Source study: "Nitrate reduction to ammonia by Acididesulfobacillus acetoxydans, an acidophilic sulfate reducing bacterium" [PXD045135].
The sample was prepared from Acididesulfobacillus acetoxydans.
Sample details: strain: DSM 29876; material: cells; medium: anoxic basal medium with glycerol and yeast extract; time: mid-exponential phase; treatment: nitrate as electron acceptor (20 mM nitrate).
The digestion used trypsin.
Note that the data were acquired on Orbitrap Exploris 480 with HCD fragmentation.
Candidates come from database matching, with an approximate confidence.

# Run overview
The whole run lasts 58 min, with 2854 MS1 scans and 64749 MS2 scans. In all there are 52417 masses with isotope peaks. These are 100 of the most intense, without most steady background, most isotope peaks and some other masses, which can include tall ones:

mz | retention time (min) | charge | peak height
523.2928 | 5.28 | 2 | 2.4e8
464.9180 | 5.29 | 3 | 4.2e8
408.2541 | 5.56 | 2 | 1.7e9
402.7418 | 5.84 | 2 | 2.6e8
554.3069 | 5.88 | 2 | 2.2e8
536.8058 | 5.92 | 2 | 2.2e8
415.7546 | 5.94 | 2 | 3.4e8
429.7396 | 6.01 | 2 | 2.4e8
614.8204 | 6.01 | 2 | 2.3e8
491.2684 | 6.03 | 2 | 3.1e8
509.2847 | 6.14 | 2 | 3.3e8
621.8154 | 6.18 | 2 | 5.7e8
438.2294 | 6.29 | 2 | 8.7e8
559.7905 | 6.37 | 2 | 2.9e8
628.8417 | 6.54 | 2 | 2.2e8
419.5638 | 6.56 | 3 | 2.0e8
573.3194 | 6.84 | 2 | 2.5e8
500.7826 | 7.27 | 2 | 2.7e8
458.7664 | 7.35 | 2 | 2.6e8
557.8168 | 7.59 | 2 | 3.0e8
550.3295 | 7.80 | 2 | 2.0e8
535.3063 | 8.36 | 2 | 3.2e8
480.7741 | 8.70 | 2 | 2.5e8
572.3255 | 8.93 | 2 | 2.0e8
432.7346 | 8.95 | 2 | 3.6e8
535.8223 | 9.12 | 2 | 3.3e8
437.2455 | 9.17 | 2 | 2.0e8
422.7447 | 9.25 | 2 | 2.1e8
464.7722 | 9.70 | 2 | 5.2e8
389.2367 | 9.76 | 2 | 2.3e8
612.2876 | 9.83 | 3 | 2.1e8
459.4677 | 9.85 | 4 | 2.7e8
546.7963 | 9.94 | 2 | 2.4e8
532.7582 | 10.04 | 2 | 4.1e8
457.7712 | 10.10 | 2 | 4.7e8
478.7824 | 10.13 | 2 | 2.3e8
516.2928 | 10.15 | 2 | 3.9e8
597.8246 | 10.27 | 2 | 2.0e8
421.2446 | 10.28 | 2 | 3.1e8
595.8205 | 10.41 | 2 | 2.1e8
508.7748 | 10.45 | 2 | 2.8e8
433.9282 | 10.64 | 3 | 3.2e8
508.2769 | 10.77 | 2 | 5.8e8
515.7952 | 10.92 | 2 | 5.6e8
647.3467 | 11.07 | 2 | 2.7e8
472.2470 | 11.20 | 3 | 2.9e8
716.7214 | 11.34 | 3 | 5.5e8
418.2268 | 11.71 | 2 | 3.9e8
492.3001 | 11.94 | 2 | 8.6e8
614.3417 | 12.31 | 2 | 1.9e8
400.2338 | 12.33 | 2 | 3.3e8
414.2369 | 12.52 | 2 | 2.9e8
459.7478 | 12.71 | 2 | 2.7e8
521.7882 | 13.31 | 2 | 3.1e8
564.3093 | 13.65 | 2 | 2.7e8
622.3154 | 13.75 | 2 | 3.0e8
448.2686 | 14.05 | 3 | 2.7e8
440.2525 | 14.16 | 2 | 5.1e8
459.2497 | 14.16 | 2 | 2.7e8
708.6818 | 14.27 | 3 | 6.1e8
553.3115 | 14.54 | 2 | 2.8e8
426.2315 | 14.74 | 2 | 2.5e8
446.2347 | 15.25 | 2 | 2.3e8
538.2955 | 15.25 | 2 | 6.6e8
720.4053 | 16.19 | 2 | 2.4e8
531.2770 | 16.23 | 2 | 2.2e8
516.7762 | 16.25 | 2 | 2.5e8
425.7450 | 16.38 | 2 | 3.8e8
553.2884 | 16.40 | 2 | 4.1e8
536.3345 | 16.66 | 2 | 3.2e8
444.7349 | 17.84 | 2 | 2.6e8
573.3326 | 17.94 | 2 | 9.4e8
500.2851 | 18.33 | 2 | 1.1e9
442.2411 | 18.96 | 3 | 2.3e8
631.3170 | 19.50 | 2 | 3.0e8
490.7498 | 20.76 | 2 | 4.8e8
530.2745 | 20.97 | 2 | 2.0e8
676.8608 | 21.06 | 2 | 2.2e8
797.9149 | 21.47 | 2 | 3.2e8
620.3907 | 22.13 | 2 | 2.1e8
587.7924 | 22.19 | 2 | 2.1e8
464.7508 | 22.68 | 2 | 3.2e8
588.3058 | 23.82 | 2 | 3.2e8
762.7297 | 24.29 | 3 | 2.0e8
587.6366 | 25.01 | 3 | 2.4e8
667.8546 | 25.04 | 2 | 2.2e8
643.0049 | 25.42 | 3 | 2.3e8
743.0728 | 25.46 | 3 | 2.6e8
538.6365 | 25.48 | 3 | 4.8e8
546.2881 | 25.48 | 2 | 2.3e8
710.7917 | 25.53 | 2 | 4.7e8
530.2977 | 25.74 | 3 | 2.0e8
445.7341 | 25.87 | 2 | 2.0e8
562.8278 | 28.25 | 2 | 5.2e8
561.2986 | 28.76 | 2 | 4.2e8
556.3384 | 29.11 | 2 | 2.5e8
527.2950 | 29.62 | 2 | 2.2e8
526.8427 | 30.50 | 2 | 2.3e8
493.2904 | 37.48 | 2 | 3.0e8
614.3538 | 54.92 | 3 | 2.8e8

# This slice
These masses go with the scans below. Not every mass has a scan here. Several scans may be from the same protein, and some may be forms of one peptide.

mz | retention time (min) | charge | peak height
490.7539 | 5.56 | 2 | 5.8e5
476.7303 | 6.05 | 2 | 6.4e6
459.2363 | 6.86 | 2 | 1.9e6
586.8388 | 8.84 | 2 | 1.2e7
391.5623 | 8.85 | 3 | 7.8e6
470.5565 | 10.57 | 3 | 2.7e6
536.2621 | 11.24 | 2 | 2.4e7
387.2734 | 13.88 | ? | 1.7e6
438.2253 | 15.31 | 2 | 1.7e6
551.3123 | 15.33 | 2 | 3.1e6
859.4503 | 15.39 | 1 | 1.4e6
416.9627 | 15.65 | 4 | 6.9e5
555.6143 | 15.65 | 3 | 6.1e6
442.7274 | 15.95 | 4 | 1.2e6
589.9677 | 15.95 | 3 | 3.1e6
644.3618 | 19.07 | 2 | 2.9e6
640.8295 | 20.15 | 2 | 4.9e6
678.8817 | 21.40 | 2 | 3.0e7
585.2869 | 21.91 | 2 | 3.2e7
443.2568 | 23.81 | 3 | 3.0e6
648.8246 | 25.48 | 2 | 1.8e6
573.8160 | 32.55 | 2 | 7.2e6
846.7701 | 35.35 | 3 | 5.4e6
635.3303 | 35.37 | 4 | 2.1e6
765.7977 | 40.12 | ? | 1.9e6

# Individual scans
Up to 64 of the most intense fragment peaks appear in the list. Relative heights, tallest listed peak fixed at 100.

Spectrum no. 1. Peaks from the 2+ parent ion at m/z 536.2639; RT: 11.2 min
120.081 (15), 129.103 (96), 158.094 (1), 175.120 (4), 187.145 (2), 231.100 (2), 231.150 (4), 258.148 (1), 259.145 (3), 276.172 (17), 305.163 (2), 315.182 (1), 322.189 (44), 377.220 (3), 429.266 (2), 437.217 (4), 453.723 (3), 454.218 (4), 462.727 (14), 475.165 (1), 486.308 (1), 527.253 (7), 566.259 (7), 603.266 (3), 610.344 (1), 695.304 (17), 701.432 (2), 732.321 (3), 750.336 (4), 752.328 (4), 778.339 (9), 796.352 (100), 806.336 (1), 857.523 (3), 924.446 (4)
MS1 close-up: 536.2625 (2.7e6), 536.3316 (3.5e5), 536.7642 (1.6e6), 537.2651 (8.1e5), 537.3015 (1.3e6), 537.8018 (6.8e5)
Peptide: FKTEEDFR
Confidence in the match: 0.99
Source protein: Hdr-like menaquinol oxidoreductase iron-sulfur subunit 1 (DEACI_0675, A0A8S0XAK9)
Marked peaks:
  120.081 F immonium
  158.094 y1-NH3
  175.120 y1
  231.100 int. TE
  259.145 b2-NH3
  276.172 b2
  305.163 y2-NH3
  322.189 y2
  377.220 b3
  437.217 y3
  453.723 y7-H2O++
  454.218 y7-NH3++
  462.727 y7++
  527.253 precursor-H2O++
  566.259 y4
  695.304 y5
  732.321 b6-H2O
  750.336 b6
  778.339 y6-H2O
  796.352 y6
  924.446 y7

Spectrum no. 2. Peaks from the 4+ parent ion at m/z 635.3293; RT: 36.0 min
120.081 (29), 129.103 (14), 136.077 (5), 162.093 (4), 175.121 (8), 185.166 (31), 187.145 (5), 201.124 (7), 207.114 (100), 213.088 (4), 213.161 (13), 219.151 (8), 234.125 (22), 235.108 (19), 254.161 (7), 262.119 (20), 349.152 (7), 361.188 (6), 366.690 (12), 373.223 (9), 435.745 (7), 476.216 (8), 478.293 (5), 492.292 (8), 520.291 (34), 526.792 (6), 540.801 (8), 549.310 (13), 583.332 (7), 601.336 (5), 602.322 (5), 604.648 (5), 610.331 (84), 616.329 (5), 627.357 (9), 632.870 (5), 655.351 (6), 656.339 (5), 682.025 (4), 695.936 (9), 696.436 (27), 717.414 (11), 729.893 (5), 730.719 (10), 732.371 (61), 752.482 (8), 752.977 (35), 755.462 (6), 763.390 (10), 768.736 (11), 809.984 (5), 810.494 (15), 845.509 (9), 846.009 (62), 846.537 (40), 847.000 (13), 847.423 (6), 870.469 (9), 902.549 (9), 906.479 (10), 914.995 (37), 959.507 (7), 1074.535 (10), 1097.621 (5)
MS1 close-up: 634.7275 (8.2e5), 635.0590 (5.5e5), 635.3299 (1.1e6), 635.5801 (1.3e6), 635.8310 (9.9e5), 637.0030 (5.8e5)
Peptide: SFNFVDPRPYIKDINPDFPTR
Confidence in the match: 0.90
Source protein: Hdr-like menaquinol oxidoreductase iron-sulfur subunit 1 (DEACI_0675, A0A8S0XAK9)
Marked peaks:
  120.081 F immonium
  136.077 Y immonium
  175.121 y1
  207.114 a2
  213.088 int. DP
  234.125 int. FN-CO
  235.108 b2
  254.161 int. PR
  262.119 int. FN
  349.152 b3
  361.188 int. NFV
  366.690 y6++
  373.223 y3
  476.216 int. NFVD
  520.291 y4
  610.331 y15+++
  730.719 y18+++
  732.371 y6
  755.462 int. PRPYIK
  768.736 y19+++
  906.479 y15-NH3++
  914.995 y15++
  959.507 y8
  1074.535 y9

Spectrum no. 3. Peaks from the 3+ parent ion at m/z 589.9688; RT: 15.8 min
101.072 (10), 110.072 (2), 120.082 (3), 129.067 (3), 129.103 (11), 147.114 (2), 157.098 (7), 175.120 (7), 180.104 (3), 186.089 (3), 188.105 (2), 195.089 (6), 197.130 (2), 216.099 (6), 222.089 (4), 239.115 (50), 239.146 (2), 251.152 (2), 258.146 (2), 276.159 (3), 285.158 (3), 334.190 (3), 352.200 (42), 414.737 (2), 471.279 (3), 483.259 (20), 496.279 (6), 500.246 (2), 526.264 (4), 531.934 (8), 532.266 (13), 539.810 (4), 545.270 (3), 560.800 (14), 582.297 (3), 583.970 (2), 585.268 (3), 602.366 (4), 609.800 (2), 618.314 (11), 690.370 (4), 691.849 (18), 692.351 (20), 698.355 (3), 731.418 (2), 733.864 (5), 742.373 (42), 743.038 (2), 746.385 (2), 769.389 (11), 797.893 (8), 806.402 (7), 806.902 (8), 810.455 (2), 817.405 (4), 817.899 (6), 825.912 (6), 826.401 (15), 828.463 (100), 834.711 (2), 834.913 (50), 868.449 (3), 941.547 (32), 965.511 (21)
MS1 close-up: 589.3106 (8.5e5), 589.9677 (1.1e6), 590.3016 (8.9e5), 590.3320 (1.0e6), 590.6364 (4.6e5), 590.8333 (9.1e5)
Peptide: VGQTFDEAFRNAKER
Confidence in the match: 0.99
Source protein: Ribonuclease J (rnj, A0A8S0W4M4)
Marked peaks:
  101.072 Q immonium
  120.082 F immonium
  129.103 a2
  157.098 b2
  175.120 y1
  285.158 b3
  496.279 y8++
  560.800 y9++
  583.970 precursor-H2O+++
  609.800 y10-NH3++
  618.314 y10++
  691.849 y11++
  692.351 y11++ 13C
  733.864 y12-NH3++
  742.373 y12++
  797.893 y13-NH3++
  806.402 y13++
  806.902 y13++ 13C
  825.912 y14-H2O++
  826.401 y14-NH3++
  834.913 y14++
Further peaks fit a co-eluting peptide: THLPEGVLTGR/2 at m/z 590.33, with b2 239.115, b3 352.200, y6 602.366, y8 828.463, y9 941.547

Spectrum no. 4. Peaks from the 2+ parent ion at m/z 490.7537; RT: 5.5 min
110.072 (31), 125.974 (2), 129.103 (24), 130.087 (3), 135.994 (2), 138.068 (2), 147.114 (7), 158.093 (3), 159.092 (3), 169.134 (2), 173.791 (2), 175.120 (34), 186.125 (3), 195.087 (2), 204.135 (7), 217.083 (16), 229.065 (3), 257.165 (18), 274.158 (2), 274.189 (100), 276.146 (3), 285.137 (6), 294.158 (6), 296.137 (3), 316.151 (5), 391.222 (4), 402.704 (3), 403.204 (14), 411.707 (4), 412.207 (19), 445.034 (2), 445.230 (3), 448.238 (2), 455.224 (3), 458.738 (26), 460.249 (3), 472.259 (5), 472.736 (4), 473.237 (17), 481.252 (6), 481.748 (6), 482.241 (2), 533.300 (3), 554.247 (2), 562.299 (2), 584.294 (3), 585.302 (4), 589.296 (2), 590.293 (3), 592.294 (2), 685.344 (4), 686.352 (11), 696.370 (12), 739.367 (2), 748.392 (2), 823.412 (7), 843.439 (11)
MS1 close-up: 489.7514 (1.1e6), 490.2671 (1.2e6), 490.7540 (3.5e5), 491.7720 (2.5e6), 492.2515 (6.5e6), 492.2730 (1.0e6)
Peptide: HFYEKTR
Confidence in the match: 0.95
Source protein: Ribonuclease J (rnj, A0A8S0W4M4)
Marked peaks:
  110.072 H immonium
  158.093 y1-NH3
  175.120 y1
  285.137 b2
  481.748 precursor-H2O++
  482.241 precursor-NH3++
  696.370 y5
  843.439 y6

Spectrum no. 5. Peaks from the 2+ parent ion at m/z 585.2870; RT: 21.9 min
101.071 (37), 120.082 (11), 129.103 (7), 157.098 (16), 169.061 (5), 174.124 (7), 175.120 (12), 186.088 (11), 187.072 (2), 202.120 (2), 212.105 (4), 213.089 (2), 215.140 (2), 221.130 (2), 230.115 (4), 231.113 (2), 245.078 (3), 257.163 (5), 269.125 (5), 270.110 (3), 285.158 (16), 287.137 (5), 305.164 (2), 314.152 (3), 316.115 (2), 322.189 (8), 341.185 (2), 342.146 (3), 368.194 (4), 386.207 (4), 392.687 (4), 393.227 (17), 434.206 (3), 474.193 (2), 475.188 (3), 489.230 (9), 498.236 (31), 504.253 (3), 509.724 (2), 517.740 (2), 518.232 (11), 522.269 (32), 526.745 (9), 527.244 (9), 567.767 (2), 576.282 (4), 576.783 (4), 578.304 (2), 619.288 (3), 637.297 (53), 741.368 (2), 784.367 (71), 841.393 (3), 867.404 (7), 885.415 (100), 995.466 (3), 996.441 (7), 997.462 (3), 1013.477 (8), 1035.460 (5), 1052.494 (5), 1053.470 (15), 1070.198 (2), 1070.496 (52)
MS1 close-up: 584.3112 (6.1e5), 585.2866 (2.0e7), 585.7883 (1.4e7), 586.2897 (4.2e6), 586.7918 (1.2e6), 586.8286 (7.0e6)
Against scan 3, this peptide measures about 598.33 Da lighter. The peaks in common include scan 3's b2, b3 and y1. Shifted by that mass, divided by the ion's charge: scan 3's y11++ to 392.687 (y6++ here).
Peptide: VGQTFDEAFR
Confidence in the match: 0.99
Source protein: Ribonuclease J (rnj, A0A8S0W4M4)
Marked peaks:
  101.071 Q immonium
  120.082 F immonium
  129.103 a2
  157.098 b2
  175.120 y1
  186.088 int. GQ
  202.120 int. QT-CO
  212.105 int. QT-H2O
  230.115 int. QT
  245.078 int. DE
  257.163 a3
  269.125 int. GQT-H2O
  285.158 b3
  287.137 int. GQT
  305.164 y2-NH3
  316.115 int. DEA
  322.189 y2
  368.194 b4-H2O
  386.207 b4
  392.687 y6++
  393.227 y3
  434.206 y7-H2O++
  498.236 y8-H2O++
  522.269 y4
  526.745 y9-H2O++
  527.244 y9-H2O++ 13C
  576.282 precursor-H2O++
  576.783 precursor-H2O++ 13C
  619.288 y5-H2O
  637.297 y5
  784.367 y6
  867.404 y7-H2O
  885.415 y7
  996.441 y8-NH3
  1013.477 y8
  1052.494 y9-H2O
  1053.470 y9-NH3
  1070.496 y9

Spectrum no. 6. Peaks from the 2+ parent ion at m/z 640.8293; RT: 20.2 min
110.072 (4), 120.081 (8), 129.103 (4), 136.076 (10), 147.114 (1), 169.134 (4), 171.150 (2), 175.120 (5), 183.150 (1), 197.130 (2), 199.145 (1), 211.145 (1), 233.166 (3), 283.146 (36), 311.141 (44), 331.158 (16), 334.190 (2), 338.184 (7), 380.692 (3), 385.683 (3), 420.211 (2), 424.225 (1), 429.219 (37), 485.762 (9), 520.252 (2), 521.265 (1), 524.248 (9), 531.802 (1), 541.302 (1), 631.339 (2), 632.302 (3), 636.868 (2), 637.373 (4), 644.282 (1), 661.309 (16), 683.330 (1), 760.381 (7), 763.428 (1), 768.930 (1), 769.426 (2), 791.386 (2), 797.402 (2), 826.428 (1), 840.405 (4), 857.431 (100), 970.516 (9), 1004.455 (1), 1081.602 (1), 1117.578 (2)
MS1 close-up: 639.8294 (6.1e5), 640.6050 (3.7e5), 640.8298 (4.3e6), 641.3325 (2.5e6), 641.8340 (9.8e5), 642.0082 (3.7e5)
Peptide: YFIPVHGEYR
Confidence in the match: 0.99
Source protein: Ribonuclease J (rnj, A0A8S0W4M4)
Marked peaks:
  110.072 H immonium
  120.081 F immonium
  136.076 Y immonium
  169.134 int. PV-CO
  175.120 y1
  183.150 int. IP-CO
  197.130 int. PV
  211.145 int. IP
  283.146 a2
  311.141 b2
  331.158 y5++
  334.190 int. PVH
  338.184 y2
  380.692 y6++
  420.211 y7-H2O++
  424.225 b3
  429.219 y7++
  485.762 y8++
  520.252 int. PVHGE
  524.248 y4
  644.282 y5-NH3
  661.309 y5
  760.381 y6
  840.405 y7-NH3
  857.431 y7
  970.516 y8
  1117.578 y9

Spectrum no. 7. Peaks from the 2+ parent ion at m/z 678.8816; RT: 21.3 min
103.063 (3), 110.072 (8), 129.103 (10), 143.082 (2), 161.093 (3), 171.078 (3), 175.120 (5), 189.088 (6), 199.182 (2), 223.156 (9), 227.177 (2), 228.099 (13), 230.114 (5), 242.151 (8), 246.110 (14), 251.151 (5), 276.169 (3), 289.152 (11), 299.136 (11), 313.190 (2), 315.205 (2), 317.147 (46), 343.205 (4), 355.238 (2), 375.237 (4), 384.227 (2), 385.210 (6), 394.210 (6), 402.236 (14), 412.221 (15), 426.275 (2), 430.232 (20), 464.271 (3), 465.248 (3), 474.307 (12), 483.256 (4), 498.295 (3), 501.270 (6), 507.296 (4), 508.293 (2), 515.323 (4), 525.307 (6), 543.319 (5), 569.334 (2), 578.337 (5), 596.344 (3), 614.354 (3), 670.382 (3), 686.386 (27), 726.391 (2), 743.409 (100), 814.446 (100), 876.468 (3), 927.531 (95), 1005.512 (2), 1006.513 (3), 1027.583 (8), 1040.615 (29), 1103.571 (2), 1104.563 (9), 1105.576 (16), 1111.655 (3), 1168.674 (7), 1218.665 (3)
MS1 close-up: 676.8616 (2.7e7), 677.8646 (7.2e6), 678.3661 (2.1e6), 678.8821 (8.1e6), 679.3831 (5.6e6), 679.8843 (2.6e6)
Peptide: STGAILAGPDVVTR
Confidence in the match: 0.99
Source protein: Ribonuclease J (rnj, A0A8S0W4M4)
Marked peaks:
  161.093 a2
  171.078 b2-H2O
  175.120 y1
  189.088 b2
  199.182 int. IL-CO
  227.177 int. IL
  228.099 b3-H2O
  230.114 int. TGA
  242.151 int. GAI
  246.110 b3
  276.169 y2
  289.152 a4
  299.136 b4-H2O
  317.147 b4
  355.238 int. GAIL
  375.237 y3
  402.236 a5
  412.221 b5-H2O
  430.232 b5
  464.271 y9++
  474.307 y4
  515.323 a6
  525.307 b6-H2O
  543.319 b6
  596.344 b7-H2O
  614.354 b7
  686.386 y6
  743.409 y7
  814.446 y8
  927.531 y9
  1040.615 y10
  1111.655 y11
  1168.674 y12

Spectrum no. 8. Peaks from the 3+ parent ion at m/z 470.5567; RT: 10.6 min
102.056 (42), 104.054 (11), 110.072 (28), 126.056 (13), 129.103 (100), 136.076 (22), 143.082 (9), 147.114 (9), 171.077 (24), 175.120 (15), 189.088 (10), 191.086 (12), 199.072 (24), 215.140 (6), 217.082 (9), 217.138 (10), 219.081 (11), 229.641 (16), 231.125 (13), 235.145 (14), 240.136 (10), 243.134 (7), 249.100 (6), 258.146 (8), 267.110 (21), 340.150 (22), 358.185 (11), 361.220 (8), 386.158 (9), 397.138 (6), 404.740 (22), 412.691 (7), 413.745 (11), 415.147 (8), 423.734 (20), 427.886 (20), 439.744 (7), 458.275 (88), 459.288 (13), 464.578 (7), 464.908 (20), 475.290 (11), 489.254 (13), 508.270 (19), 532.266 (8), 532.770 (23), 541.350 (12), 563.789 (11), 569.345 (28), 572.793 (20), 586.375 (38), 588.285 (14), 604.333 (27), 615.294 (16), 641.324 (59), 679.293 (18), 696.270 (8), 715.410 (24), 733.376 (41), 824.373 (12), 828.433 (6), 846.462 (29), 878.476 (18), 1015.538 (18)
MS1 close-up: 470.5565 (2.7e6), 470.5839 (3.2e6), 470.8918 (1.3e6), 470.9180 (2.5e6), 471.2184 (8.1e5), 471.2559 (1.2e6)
Peptide: ESESMLEEAKEK
Confidence in the match: 0.99
Source protein: Ribonuclease J (rnj, A0A8S0W4M4)
Marked peaks:
  102.056 a1
  104.054 M immonium
  129.103 y1-H2O
  147.114 y1
  189.088 a2
  199.072 b2-H2O
  217.082 b2
  258.146 y2-H2O
  358.185 y6-H2O++
  415.147 b4-H2O
  423.734 y7++
  475.290 y4
  489.254 y8++
  532.770 y9++
  588.285 y10-H2O++
  604.333 y5
  733.376 y6
  846.462 y7
Further peaks fit a co-eluting peptide: KHEHYEKPSVR/3 at m/z 470.58, with y1 175.120, y3 361.220, y4 458.275, b4 532.266, y6 715.410, b6 824.373, y7 878.476, y8 1015.538

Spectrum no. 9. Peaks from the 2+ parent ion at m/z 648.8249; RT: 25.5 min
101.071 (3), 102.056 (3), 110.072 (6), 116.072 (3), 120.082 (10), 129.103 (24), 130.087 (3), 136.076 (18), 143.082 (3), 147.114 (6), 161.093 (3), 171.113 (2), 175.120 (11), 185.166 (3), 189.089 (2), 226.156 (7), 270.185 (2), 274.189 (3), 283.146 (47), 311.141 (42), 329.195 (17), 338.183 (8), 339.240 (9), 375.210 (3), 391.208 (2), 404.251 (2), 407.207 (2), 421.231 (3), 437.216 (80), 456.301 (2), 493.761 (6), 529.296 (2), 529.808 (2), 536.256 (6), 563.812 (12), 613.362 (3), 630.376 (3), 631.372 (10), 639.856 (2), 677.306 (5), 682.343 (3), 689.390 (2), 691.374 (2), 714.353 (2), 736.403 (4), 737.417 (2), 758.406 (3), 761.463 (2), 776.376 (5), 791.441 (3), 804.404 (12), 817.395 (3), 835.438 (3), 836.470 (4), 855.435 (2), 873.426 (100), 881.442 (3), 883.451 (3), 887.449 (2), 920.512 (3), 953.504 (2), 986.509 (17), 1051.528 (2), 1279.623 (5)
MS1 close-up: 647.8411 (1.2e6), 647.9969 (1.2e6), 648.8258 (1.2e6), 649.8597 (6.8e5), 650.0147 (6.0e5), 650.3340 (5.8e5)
Relative to scan 6, the neutral mass is about 15.99 Da heavier. The peaks in common include scan 6's b2, y1 and y2. Moved by the same mass, divided by the ion's charge: that scan's y5 to 677.306, y6 to 776.376, y7 to 873.426, y7++ to 437.216, y8 to 986.509.
Peptide: YFIPVH[+15.9949]GEYR
Confidence in the match: 0.70
Source protein: Ribonuclease J (rnj, A0A8S0W4M4), if the peptide is right
Marked peaks:
  102.056 E immonium
  110.072 H immonium
  120.082 F immonium
  136.076 Y immonium
  175.120 y1
  283.146 a2
  311.141 b2
  338.183 y2
  407.207 int. PVH[+15.9949]G
  437.216 y7++
  493.761 y8++
  677.306 y5
  776.376 y6
  873.426 y7
  986.509 y8

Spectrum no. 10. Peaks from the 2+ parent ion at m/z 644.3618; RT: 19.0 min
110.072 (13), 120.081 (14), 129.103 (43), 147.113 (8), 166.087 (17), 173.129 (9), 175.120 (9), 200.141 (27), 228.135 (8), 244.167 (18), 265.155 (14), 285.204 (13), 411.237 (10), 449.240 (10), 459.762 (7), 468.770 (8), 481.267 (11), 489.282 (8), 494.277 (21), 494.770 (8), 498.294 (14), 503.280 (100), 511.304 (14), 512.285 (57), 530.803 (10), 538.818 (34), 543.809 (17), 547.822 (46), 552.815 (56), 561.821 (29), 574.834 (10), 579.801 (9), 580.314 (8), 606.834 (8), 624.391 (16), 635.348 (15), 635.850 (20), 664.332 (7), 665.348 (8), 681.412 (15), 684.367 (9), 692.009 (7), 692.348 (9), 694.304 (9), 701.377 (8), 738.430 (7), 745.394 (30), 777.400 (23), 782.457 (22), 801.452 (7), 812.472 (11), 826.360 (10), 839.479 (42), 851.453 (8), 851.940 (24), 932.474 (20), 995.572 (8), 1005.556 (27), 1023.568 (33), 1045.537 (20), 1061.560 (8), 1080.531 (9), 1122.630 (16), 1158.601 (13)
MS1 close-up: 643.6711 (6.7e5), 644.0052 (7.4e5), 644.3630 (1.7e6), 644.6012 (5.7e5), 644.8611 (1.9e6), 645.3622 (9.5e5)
Peptide: RKPELGTGPSVF
Confidence in the match: 0.99
Source protein: Hdr-like menaquinol oxidoreductase iron-sulfur subunit 1 (DEACI_0675, A0A8S0XAK9)
Marked peaks:
  120.081 F immonium
  166.087 y1
  265.155 y2
  285.204 b2
  411.237 b8-H2O++
  449.240 y4
  459.762 b9-H2O++
  468.770 b9++
  494.277 b4-NH3
  503.280 b10-H2O++
  511.304 b4
  512.285 b10++
  552.815 b11-H2O++
  561.821 b11++
  624.391 b5
  635.348 precursor-H2O++
  635.850 precursor-NH3++
  664.332 y7
  681.412 b6
  782.457 b7
  839.479 b8
  995.572 a10
  1005.556 b10-H2O
  1023.568 b10
  1122.630 b11

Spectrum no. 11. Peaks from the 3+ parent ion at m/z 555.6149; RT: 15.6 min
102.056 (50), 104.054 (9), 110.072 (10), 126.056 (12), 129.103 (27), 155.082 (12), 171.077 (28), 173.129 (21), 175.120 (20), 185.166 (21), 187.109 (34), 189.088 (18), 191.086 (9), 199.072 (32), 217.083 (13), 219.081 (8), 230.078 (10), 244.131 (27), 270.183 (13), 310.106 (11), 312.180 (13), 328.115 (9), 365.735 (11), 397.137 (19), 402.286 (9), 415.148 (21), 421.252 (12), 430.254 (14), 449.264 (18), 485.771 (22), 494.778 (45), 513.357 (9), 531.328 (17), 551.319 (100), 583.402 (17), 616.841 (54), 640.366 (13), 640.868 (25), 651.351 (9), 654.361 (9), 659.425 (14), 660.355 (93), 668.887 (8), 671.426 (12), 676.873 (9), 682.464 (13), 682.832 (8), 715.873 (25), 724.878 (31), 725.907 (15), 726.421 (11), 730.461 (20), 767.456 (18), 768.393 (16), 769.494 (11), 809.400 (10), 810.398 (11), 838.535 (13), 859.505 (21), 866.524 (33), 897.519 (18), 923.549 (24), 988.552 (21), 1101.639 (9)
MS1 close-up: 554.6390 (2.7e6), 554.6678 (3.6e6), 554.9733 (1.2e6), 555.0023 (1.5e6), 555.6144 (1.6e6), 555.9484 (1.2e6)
Relative to scan 8, the neutral mass is about 255.17 Da heavier. The peaks in common include that scan's b2. Moved by the same mass: scan 8's y1 to 402.286 (y3 here), y4 to 730.461 (y6 here), y5 to 859.505 (y7 here), y6 to 988.552 (y8 here), y7 to 1101.639 (y9 here).
Peptide: ESESMLEEAKEKVR
Confidence in the match: 0.99
Source protein: Ribonuclease J (rnj, A0A8S0W4M4)
Marked peaks:
  102.056 a1
  104.054 M immonium
  175.120 y1
  189.088 a2
  191.086 int. SM-CO
  199.072 b2-H2O
  217.083 b2
  219.081 int. SM
  328.115 b3-H2O
  365.735 y6++
  402.286 y3
  415.148 b4-H2O
  421.252 y7-H2O++
  430.254 y7++
  485.771 y8-H2O++
  494.778 y8++
  531.328 y4
  551.319 y9++
  616.841 y10++
  651.351 y11-H2O++
  659.425 y5
  660.355 y11++
  715.873 y12-H2O++
  724.878 y12++
  730.461 y6
  768.393 y13++
  859.505 y7
  988.552 y8
  1101.639 y9

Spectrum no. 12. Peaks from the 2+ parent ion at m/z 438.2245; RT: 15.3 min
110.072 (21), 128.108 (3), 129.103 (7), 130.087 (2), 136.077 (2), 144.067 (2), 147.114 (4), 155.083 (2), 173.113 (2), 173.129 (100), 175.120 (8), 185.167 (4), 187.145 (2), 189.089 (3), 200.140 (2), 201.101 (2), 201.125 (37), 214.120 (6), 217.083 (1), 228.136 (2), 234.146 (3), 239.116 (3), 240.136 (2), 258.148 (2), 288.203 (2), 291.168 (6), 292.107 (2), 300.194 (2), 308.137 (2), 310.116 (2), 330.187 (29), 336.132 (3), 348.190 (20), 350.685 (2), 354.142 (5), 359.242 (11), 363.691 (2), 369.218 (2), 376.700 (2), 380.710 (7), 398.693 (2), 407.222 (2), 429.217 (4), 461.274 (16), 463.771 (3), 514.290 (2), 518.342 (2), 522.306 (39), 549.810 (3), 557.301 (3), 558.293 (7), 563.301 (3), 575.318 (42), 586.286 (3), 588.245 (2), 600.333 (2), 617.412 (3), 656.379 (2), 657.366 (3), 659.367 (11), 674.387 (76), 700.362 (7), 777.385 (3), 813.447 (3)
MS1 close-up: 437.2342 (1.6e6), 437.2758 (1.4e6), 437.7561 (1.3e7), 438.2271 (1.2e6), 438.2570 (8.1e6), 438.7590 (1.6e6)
Peptide: DTHYAIR
Confidence in the match: 0.99
Source protein: Hdr-like menaquinol oxidoreductase iron-sulfur subunit 1 (DEACI_0675, A0A8S0XAK9)
Marked peaks:
  110.072 H immonium
  136.077 Y immonium
  175.120 y1
  189.089 a2
  217.083 b2
  288.203 y2
  330.187 y5++
  336.132 b3-H2O
  354.142 b3
  359.242 y3
  380.710 y6++
  429.217 precursor-H2O++
  522.306 y4
  588.245 b5
  659.367 y5

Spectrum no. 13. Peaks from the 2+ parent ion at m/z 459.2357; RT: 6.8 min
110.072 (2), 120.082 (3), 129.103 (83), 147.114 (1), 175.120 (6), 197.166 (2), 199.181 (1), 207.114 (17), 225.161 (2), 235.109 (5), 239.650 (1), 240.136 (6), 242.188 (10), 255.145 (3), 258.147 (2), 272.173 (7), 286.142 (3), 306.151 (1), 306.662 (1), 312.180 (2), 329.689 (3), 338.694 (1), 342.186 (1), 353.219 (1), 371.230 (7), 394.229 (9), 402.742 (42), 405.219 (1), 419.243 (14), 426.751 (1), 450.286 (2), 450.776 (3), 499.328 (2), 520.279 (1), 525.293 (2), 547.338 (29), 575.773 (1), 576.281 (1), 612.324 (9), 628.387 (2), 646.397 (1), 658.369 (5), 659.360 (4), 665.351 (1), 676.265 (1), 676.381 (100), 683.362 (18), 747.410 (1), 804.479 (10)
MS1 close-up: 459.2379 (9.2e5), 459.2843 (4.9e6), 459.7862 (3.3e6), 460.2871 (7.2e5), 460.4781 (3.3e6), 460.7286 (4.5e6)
Peptide: SFASNVHR
Confidence in the match: 0.80
Source protein: Ribonuclease J (rnj, A0A8S0W4M4), if the peptide is right
Marked peaks:
  110.072 H immonium
  120.082 F immonium
  175.120 y1
  207.114 a2
  235.109 b2
  312.180 y2
  342.186 y6++
  525.293 y4
  612.324 y5
  665.351 y6-H2O
  683.362 y6

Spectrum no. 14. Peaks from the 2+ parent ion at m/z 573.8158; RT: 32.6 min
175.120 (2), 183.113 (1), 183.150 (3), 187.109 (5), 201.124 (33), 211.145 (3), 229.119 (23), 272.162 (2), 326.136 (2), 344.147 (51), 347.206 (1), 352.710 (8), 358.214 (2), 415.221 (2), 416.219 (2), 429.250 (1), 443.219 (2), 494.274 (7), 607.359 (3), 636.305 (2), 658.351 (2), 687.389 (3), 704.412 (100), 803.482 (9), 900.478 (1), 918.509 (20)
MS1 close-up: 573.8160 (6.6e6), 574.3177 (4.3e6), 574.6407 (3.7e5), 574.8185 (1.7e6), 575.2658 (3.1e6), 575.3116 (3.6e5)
Peptide: DLDVPIFATR
Confidence in the match: 0.99
Source protein: Ribonuclease J (rnj, A0A8S0W4M4)
Marked peaks:
  175.120 y1
  183.150 int. PI-CO
  201.124 a2
  211.145 int. PI
  229.119 b2
  326.136 b3-H2O
  344.147 b3
  347.206 y3
  352.710 y6++
  358.214 int. PIF
  415.221 a4
  429.250 int. PIFA
  443.219 b4
  494.274 y4
  607.359 y5
  687.389 y6-NH3
  704.412 y6
  803.482 y7
  918.509 y8

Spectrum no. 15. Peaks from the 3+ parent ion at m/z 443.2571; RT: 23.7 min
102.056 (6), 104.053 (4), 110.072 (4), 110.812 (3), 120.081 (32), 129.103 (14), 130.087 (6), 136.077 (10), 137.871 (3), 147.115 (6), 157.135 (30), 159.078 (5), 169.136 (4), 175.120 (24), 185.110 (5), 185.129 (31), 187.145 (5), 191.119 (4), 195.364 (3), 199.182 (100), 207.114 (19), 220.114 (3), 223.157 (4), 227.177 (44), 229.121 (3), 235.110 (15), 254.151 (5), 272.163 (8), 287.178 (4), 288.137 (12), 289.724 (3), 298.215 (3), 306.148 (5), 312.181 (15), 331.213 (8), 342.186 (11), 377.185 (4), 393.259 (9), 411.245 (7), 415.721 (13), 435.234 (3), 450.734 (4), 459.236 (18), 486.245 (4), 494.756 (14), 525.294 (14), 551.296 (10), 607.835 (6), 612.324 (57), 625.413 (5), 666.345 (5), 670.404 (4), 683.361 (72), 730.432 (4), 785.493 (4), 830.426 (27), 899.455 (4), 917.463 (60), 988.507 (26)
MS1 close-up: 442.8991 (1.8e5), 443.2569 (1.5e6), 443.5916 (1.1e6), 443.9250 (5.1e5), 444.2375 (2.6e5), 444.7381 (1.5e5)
Peptide: IILASFASNVHR
Confidence in the match: 0.99
Source protein: Ribonuclease J (rnj, A0A8S0W4M4)
Marked peaks:
  110.072 H immonium
  120.081 F immonium
  157.135 int. LA-CO
  159.078 int. AS
  175.120 y1
  185.129 int. LA
  199.182 a2
  207.114 int. SF-CO
  227.177 b2
  235.110 int. SF
  254.151 int. LAS-H2O
  272.163 int. LAS
  288.137 int. ASF-H2O
  298.215 int. ILA
  306.148 int. ASF
  312.181 y2
  342.186 y6++
  377.185 int. ASFA
  411.245 y3
  415.721 y7++
  459.236 y8++
  486.245 y9-NH3++
  494.756 y9++
  525.294 y4
  551.296 y10++
  607.835 y11++
  612.324 y5
  666.345 y6-NH3
  683.361 y6
  830.426 y7
  899.455 y8-H2O
  917.463 y8
  988.507 y9

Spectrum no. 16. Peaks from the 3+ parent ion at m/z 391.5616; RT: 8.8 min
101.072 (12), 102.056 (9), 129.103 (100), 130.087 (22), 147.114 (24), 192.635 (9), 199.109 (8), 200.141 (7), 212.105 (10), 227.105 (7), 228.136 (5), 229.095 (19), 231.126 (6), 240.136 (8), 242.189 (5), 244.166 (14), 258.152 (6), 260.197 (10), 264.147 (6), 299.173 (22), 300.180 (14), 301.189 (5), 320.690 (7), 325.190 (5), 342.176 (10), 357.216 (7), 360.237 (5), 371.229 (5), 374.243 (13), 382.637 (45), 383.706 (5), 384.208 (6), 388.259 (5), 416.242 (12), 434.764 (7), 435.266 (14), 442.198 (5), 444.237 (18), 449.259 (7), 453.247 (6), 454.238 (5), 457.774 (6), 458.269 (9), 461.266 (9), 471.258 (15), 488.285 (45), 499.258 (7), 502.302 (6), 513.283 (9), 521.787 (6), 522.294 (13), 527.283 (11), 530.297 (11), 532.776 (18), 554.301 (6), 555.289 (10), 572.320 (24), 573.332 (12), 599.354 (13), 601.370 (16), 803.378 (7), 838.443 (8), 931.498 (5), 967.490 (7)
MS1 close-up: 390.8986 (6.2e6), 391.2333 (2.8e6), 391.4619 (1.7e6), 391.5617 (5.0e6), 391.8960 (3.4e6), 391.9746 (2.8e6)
Peptide: LKESNLNNIK
Confidence in the match: 0.99
Source protein: Ribonuclease J (rnj, A0A8S0W4M4)
Marked peaks:
  102.056 E immonium
  129.103 y1-H2O
  130.087 y1-NH3
  147.114 y1
  242.189 b2
  260.197 y2
  301.189 y5++
  342.176 int. NLN
  357.216 y3-NH3
  371.229 b3
  374.243 y3
  458.269 b4
  471.258 y4-NH3
  488.285 y4
  521.787 y9-NH3++
  530.297 y9++
  554.301 b5-H2O
  555.289 b5-NH3
  601.370 y5
  931.498 y8
Further peaks fit a co-eluting peptide: RTWKPNLQK/3 at m/z 390.90, with y3 388.259, b3 444.237, y4 502.302, y5 599.354

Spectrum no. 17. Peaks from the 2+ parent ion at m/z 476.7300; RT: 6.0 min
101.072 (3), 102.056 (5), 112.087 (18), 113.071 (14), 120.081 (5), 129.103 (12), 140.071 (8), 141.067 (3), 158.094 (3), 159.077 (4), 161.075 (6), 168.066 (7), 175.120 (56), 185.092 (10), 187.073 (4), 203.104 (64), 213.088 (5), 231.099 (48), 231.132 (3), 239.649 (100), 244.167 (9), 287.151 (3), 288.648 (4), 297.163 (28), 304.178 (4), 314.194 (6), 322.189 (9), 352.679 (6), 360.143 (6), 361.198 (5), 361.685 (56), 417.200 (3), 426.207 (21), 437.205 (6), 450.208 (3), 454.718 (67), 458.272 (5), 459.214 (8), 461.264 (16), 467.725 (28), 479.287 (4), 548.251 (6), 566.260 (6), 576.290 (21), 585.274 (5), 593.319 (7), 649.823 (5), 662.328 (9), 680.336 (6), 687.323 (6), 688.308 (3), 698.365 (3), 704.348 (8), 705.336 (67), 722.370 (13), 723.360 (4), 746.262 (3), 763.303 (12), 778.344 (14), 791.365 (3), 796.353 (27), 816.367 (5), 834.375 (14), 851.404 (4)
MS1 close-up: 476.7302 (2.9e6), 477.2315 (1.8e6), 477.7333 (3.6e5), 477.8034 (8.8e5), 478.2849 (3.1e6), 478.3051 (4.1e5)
Peptide: TEEDFRR
Confidence in the match: 0.98
Source protein: Hdr-like menaquinol oxidoreductase iron-sulfur subunit 1 (DEACI_0675, A0A8S0XAK9)
Marked peaks:
  102.056 E immonium
  112.087 R-NH3 immonium
  120.081 F immonium
  158.094 y1-NH3
  175.120 y1
  203.104 a2
  213.088 b2-H2O
  231.099 b2
  288.648 y4-NH3++
  297.163 y4++
  304.178 int. FR
  314.194 y2-NH3
  352.679 y5-H2O++
  360.143 b3
  361.685 y5++
  417.200 y6-H2O++
  426.207 y6++
  461.264 y3-NH3
  467.725 precursor-H2O++
  548.251 int. EDFR
  576.290 y4-NH3
  593.319 y4
  704.348 y5-H2O
  705.336 y5-NH3
  778.344 b6
  834.375 y6-NH3
  851.404 y6

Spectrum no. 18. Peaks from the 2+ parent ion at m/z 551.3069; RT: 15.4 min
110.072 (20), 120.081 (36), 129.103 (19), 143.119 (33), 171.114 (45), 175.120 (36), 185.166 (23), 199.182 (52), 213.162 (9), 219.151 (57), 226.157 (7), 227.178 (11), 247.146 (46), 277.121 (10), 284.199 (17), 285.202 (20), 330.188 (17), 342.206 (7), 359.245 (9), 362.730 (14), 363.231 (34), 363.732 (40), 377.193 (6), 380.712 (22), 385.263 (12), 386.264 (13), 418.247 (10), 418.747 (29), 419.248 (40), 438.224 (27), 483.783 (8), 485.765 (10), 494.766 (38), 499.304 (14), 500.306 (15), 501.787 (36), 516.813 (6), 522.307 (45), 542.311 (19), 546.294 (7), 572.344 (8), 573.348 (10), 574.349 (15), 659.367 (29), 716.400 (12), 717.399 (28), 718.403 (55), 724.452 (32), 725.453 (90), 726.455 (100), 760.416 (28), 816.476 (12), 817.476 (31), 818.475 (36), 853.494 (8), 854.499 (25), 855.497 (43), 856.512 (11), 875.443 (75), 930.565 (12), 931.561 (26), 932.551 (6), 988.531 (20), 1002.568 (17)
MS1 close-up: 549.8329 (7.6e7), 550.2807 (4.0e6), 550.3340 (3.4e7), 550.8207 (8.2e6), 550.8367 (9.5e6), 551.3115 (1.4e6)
Compared with scan 12, the neutral mass is about 226.16 Da heavier. The two peak together, so the shorter may have broken off the longer in the ion source. Shared peaks include scan 12's y1, y3, y4, y5, y5++ and y6++.
Peptide: ILDTHYAIR
Confidence in the match: 0.99
Source protein: Hdr-like menaquinol oxidoreductase iron-sulfur subunit 1 (DEACI_0675, A0A8S0XAK9)
Marked peaks:
  110.072 H immonium
  175.120 y1
  199.182 a2
  227.178 b2
  330.188 y5++
  342.206 b3
  359.245 y3
  380.712 y6++
  438.224 y7++
  485.765 y8-H2O++
  494.766 y8++
  522.307 y4
  542.311 precursor-H2O++
  659.367 y5
  760.416 y6
  875.443 y7
  988.531 y8

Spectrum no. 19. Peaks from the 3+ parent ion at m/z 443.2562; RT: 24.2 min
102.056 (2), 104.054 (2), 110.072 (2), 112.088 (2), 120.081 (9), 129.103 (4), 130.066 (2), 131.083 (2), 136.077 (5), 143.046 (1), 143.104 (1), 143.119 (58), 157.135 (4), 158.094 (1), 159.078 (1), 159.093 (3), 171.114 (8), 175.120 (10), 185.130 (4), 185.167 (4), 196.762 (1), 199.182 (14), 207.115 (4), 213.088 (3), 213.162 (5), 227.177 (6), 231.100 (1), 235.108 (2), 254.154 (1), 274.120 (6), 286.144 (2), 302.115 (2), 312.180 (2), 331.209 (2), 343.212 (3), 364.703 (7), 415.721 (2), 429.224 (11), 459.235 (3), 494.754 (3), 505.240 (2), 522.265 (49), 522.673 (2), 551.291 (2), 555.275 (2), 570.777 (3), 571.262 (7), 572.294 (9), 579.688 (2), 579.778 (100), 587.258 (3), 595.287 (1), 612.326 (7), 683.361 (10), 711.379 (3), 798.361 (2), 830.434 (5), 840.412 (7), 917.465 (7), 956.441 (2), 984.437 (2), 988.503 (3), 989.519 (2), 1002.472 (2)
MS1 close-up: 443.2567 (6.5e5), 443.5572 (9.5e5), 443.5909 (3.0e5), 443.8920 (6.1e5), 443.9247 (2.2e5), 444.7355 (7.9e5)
The same precursor as scan 15. Shared peaks include scan 15's y6, y7, y7++, y8, y8++, y9, y9++ and y10++.
Peptide: IILASFASNVHR
Confidence in the match: 0.99
Source protein: Ribonuclease J (rnj, A0A8S0W4M4)
Marked peaks:
  110.072 H immonium
  112.088 R-NH3 immonium
  120.081 F immonium
  158.094 y1-NH3
  175.120 y1
  199.182 a2
  227.177 b2
  312.180 y2
  415.721 y7++
  459.235 y8++
  494.754 y9++
  551.291 y10++
  612.326 y5
  683.361 y6
  830.434 y7
  917.465 y8
  988.503 y9

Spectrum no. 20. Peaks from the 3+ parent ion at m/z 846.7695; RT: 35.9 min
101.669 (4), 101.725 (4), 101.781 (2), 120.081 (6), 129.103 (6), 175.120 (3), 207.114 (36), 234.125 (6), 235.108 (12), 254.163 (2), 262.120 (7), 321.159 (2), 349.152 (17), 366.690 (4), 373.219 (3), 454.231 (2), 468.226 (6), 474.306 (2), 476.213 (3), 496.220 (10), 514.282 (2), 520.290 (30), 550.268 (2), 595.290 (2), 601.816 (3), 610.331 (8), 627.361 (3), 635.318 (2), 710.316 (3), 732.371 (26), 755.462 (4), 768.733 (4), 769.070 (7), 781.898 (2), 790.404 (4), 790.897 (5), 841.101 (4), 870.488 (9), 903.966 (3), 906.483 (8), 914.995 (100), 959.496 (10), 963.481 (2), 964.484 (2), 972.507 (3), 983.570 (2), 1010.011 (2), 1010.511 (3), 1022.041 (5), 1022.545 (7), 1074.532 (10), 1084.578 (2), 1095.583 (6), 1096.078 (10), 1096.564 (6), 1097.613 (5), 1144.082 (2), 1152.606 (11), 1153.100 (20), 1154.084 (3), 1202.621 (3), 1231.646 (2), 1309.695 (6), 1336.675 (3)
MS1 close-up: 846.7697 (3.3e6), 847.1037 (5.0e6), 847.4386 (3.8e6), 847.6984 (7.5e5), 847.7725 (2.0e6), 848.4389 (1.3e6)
The same neutral mass as scan 2, in a different charge state and at about the same time. The peaks in common include that scan's y3, y4, y6, y6++, y8, y9, y15++ and y19+++.
Peptide: SFNFVDPRPYIKDINPDFPTR
Confidence in the match: 0.99
Source protein: Hdr-like menaquinol oxidoreductase iron-sulfur subunit 1 (DEACI_0675, A0A8S0XAK9)
Marked peaks:
  120.081 F immonium
  175.120 y1
  207.114 a2
  234.125 int. FN-CO
  235.108 b2
  254.163 int. PR
  262.120 int. FN
  321.159 a3
  349.152 b3
  366.690 y6++
  373.219 y3
  468.226 a4
  476.213 int. NFVD
  496.220 b4
  514.282 int. PRPY
  520.290 y4
  595.290 b5
  601.816 y10++
  627.361 int. PRPYI
  635.318 y5
  710.316 b6
  732.371 y6
  755.462 int. PRPYIK
  768.733 y19+++
  769.070 y19+++ 13C
  781.898 b13-NH3++
  790.404 b13++
  841.101 precursor-NH3+++
  903.966 b15++
  906.483 y15-NH3++
  914.995 y15++
  959.496 y8
  963.481 b8
  972.507 y16++
  1010.011 b17++
  1010.511 b17++ 13C
  1022.041 y17++
  1022.545 y17++ 13C
  1074.532 y9
  1095.583 y18++
  1096.078 y18++ 13C
  1144.082 y19-NH3++
  1152.606 y19++
  1153.100 y19++ 13C
  1202.621 y10
  1336.675 b11

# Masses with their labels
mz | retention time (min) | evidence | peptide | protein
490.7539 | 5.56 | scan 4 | HFYEKTR | rnj
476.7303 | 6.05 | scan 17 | TEEDFRR | Hdr-like menaquinol oxidoreductase iron-sulfur subunit 1 (A0A8S0XAK9)
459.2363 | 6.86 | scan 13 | SFASNVHR (uncertain) | rnj, if the peptide is right
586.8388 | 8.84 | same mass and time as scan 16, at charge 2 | LKESNLNNIK | rnj
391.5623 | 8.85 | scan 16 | LKESNLNNIK | rnj
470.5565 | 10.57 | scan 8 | ESESMLEEAKEK | rnj
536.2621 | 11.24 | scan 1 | FKTEEDFR | Hdr-like menaquinol oxidoreductase iron-sulfur subunit 1 (A0A8S0XAK9)
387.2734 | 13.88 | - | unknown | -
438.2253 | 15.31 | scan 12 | DTHYAIR | Hdr-like menaquinol oxidoreductase iron-sulfur subunit 1 (A0A8S0XAK9)
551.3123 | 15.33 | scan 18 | ILDTHYAIR | Hdr-like menaquinol oxidoreductase iron-sulfur subunit 1 (A0A8S0XAK9)
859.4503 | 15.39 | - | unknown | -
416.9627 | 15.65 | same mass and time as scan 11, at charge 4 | ESESMLEEAKEKVR | rnj
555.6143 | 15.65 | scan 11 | ESESMLEEAKEKVR | rnj
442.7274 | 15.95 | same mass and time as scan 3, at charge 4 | VGQTFDEAFRNAKER | rnj
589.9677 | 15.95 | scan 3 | VGQTFDEAFRNAKER | rnj
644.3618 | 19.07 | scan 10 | RKPELGTGPSVF | Hdr-like menaquinol oxidoreductase iron-sulfur subunit 1 (A0A8S0XAK9)
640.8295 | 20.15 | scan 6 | YFIPVHGEYR | rnj
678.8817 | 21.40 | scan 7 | STGAILAGPDVVTR | rnj
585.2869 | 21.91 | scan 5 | VGQTFDEAFR | rnj
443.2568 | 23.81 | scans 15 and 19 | IILASFASNVHR | rnj
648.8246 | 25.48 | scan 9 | YFIPVH[+15.9949]GEYR (uncertain) | rnj, if the peptide is right
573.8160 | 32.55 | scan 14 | DLDVPIFATR | rnj
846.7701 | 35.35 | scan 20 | SFNFVDPRPYIKDINPDFPTR | Hdr-like menaquinol oxidoreductase iron-sulfur subunit 1 (A0A8S0XAK9)
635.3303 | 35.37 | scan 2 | SFNFVDPRPYIKDINPDFPTR | Hdr-like menaquinol oxidoreductase iron-sulfur subunit 1 (A0A8S0XAK9)
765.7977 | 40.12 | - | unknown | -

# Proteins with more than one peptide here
- Scans 1, 2, 10, 12, 17, 18 and 20: 6 peptides of Hdr-like menaquinol oxidoreductase iron-sulfur subunit 1 (DEACI_0675, A0A8S0XAK9). These scans cover residues 66-74, 177-197 and 243-263 of its 273 residues.
- Scans 3, 4, 5, 6, 7, 8, 11, 14, 15, 16 and 19: 10 peptides of Ribonuclease J (rnj, A0A8S0W4M4). These scans cover residues 87-96, 106-115, 209-235, 383-392, 474-487, 494-507 and 535-541 of its 554 residues. Scans 9 and 13 may belong here too.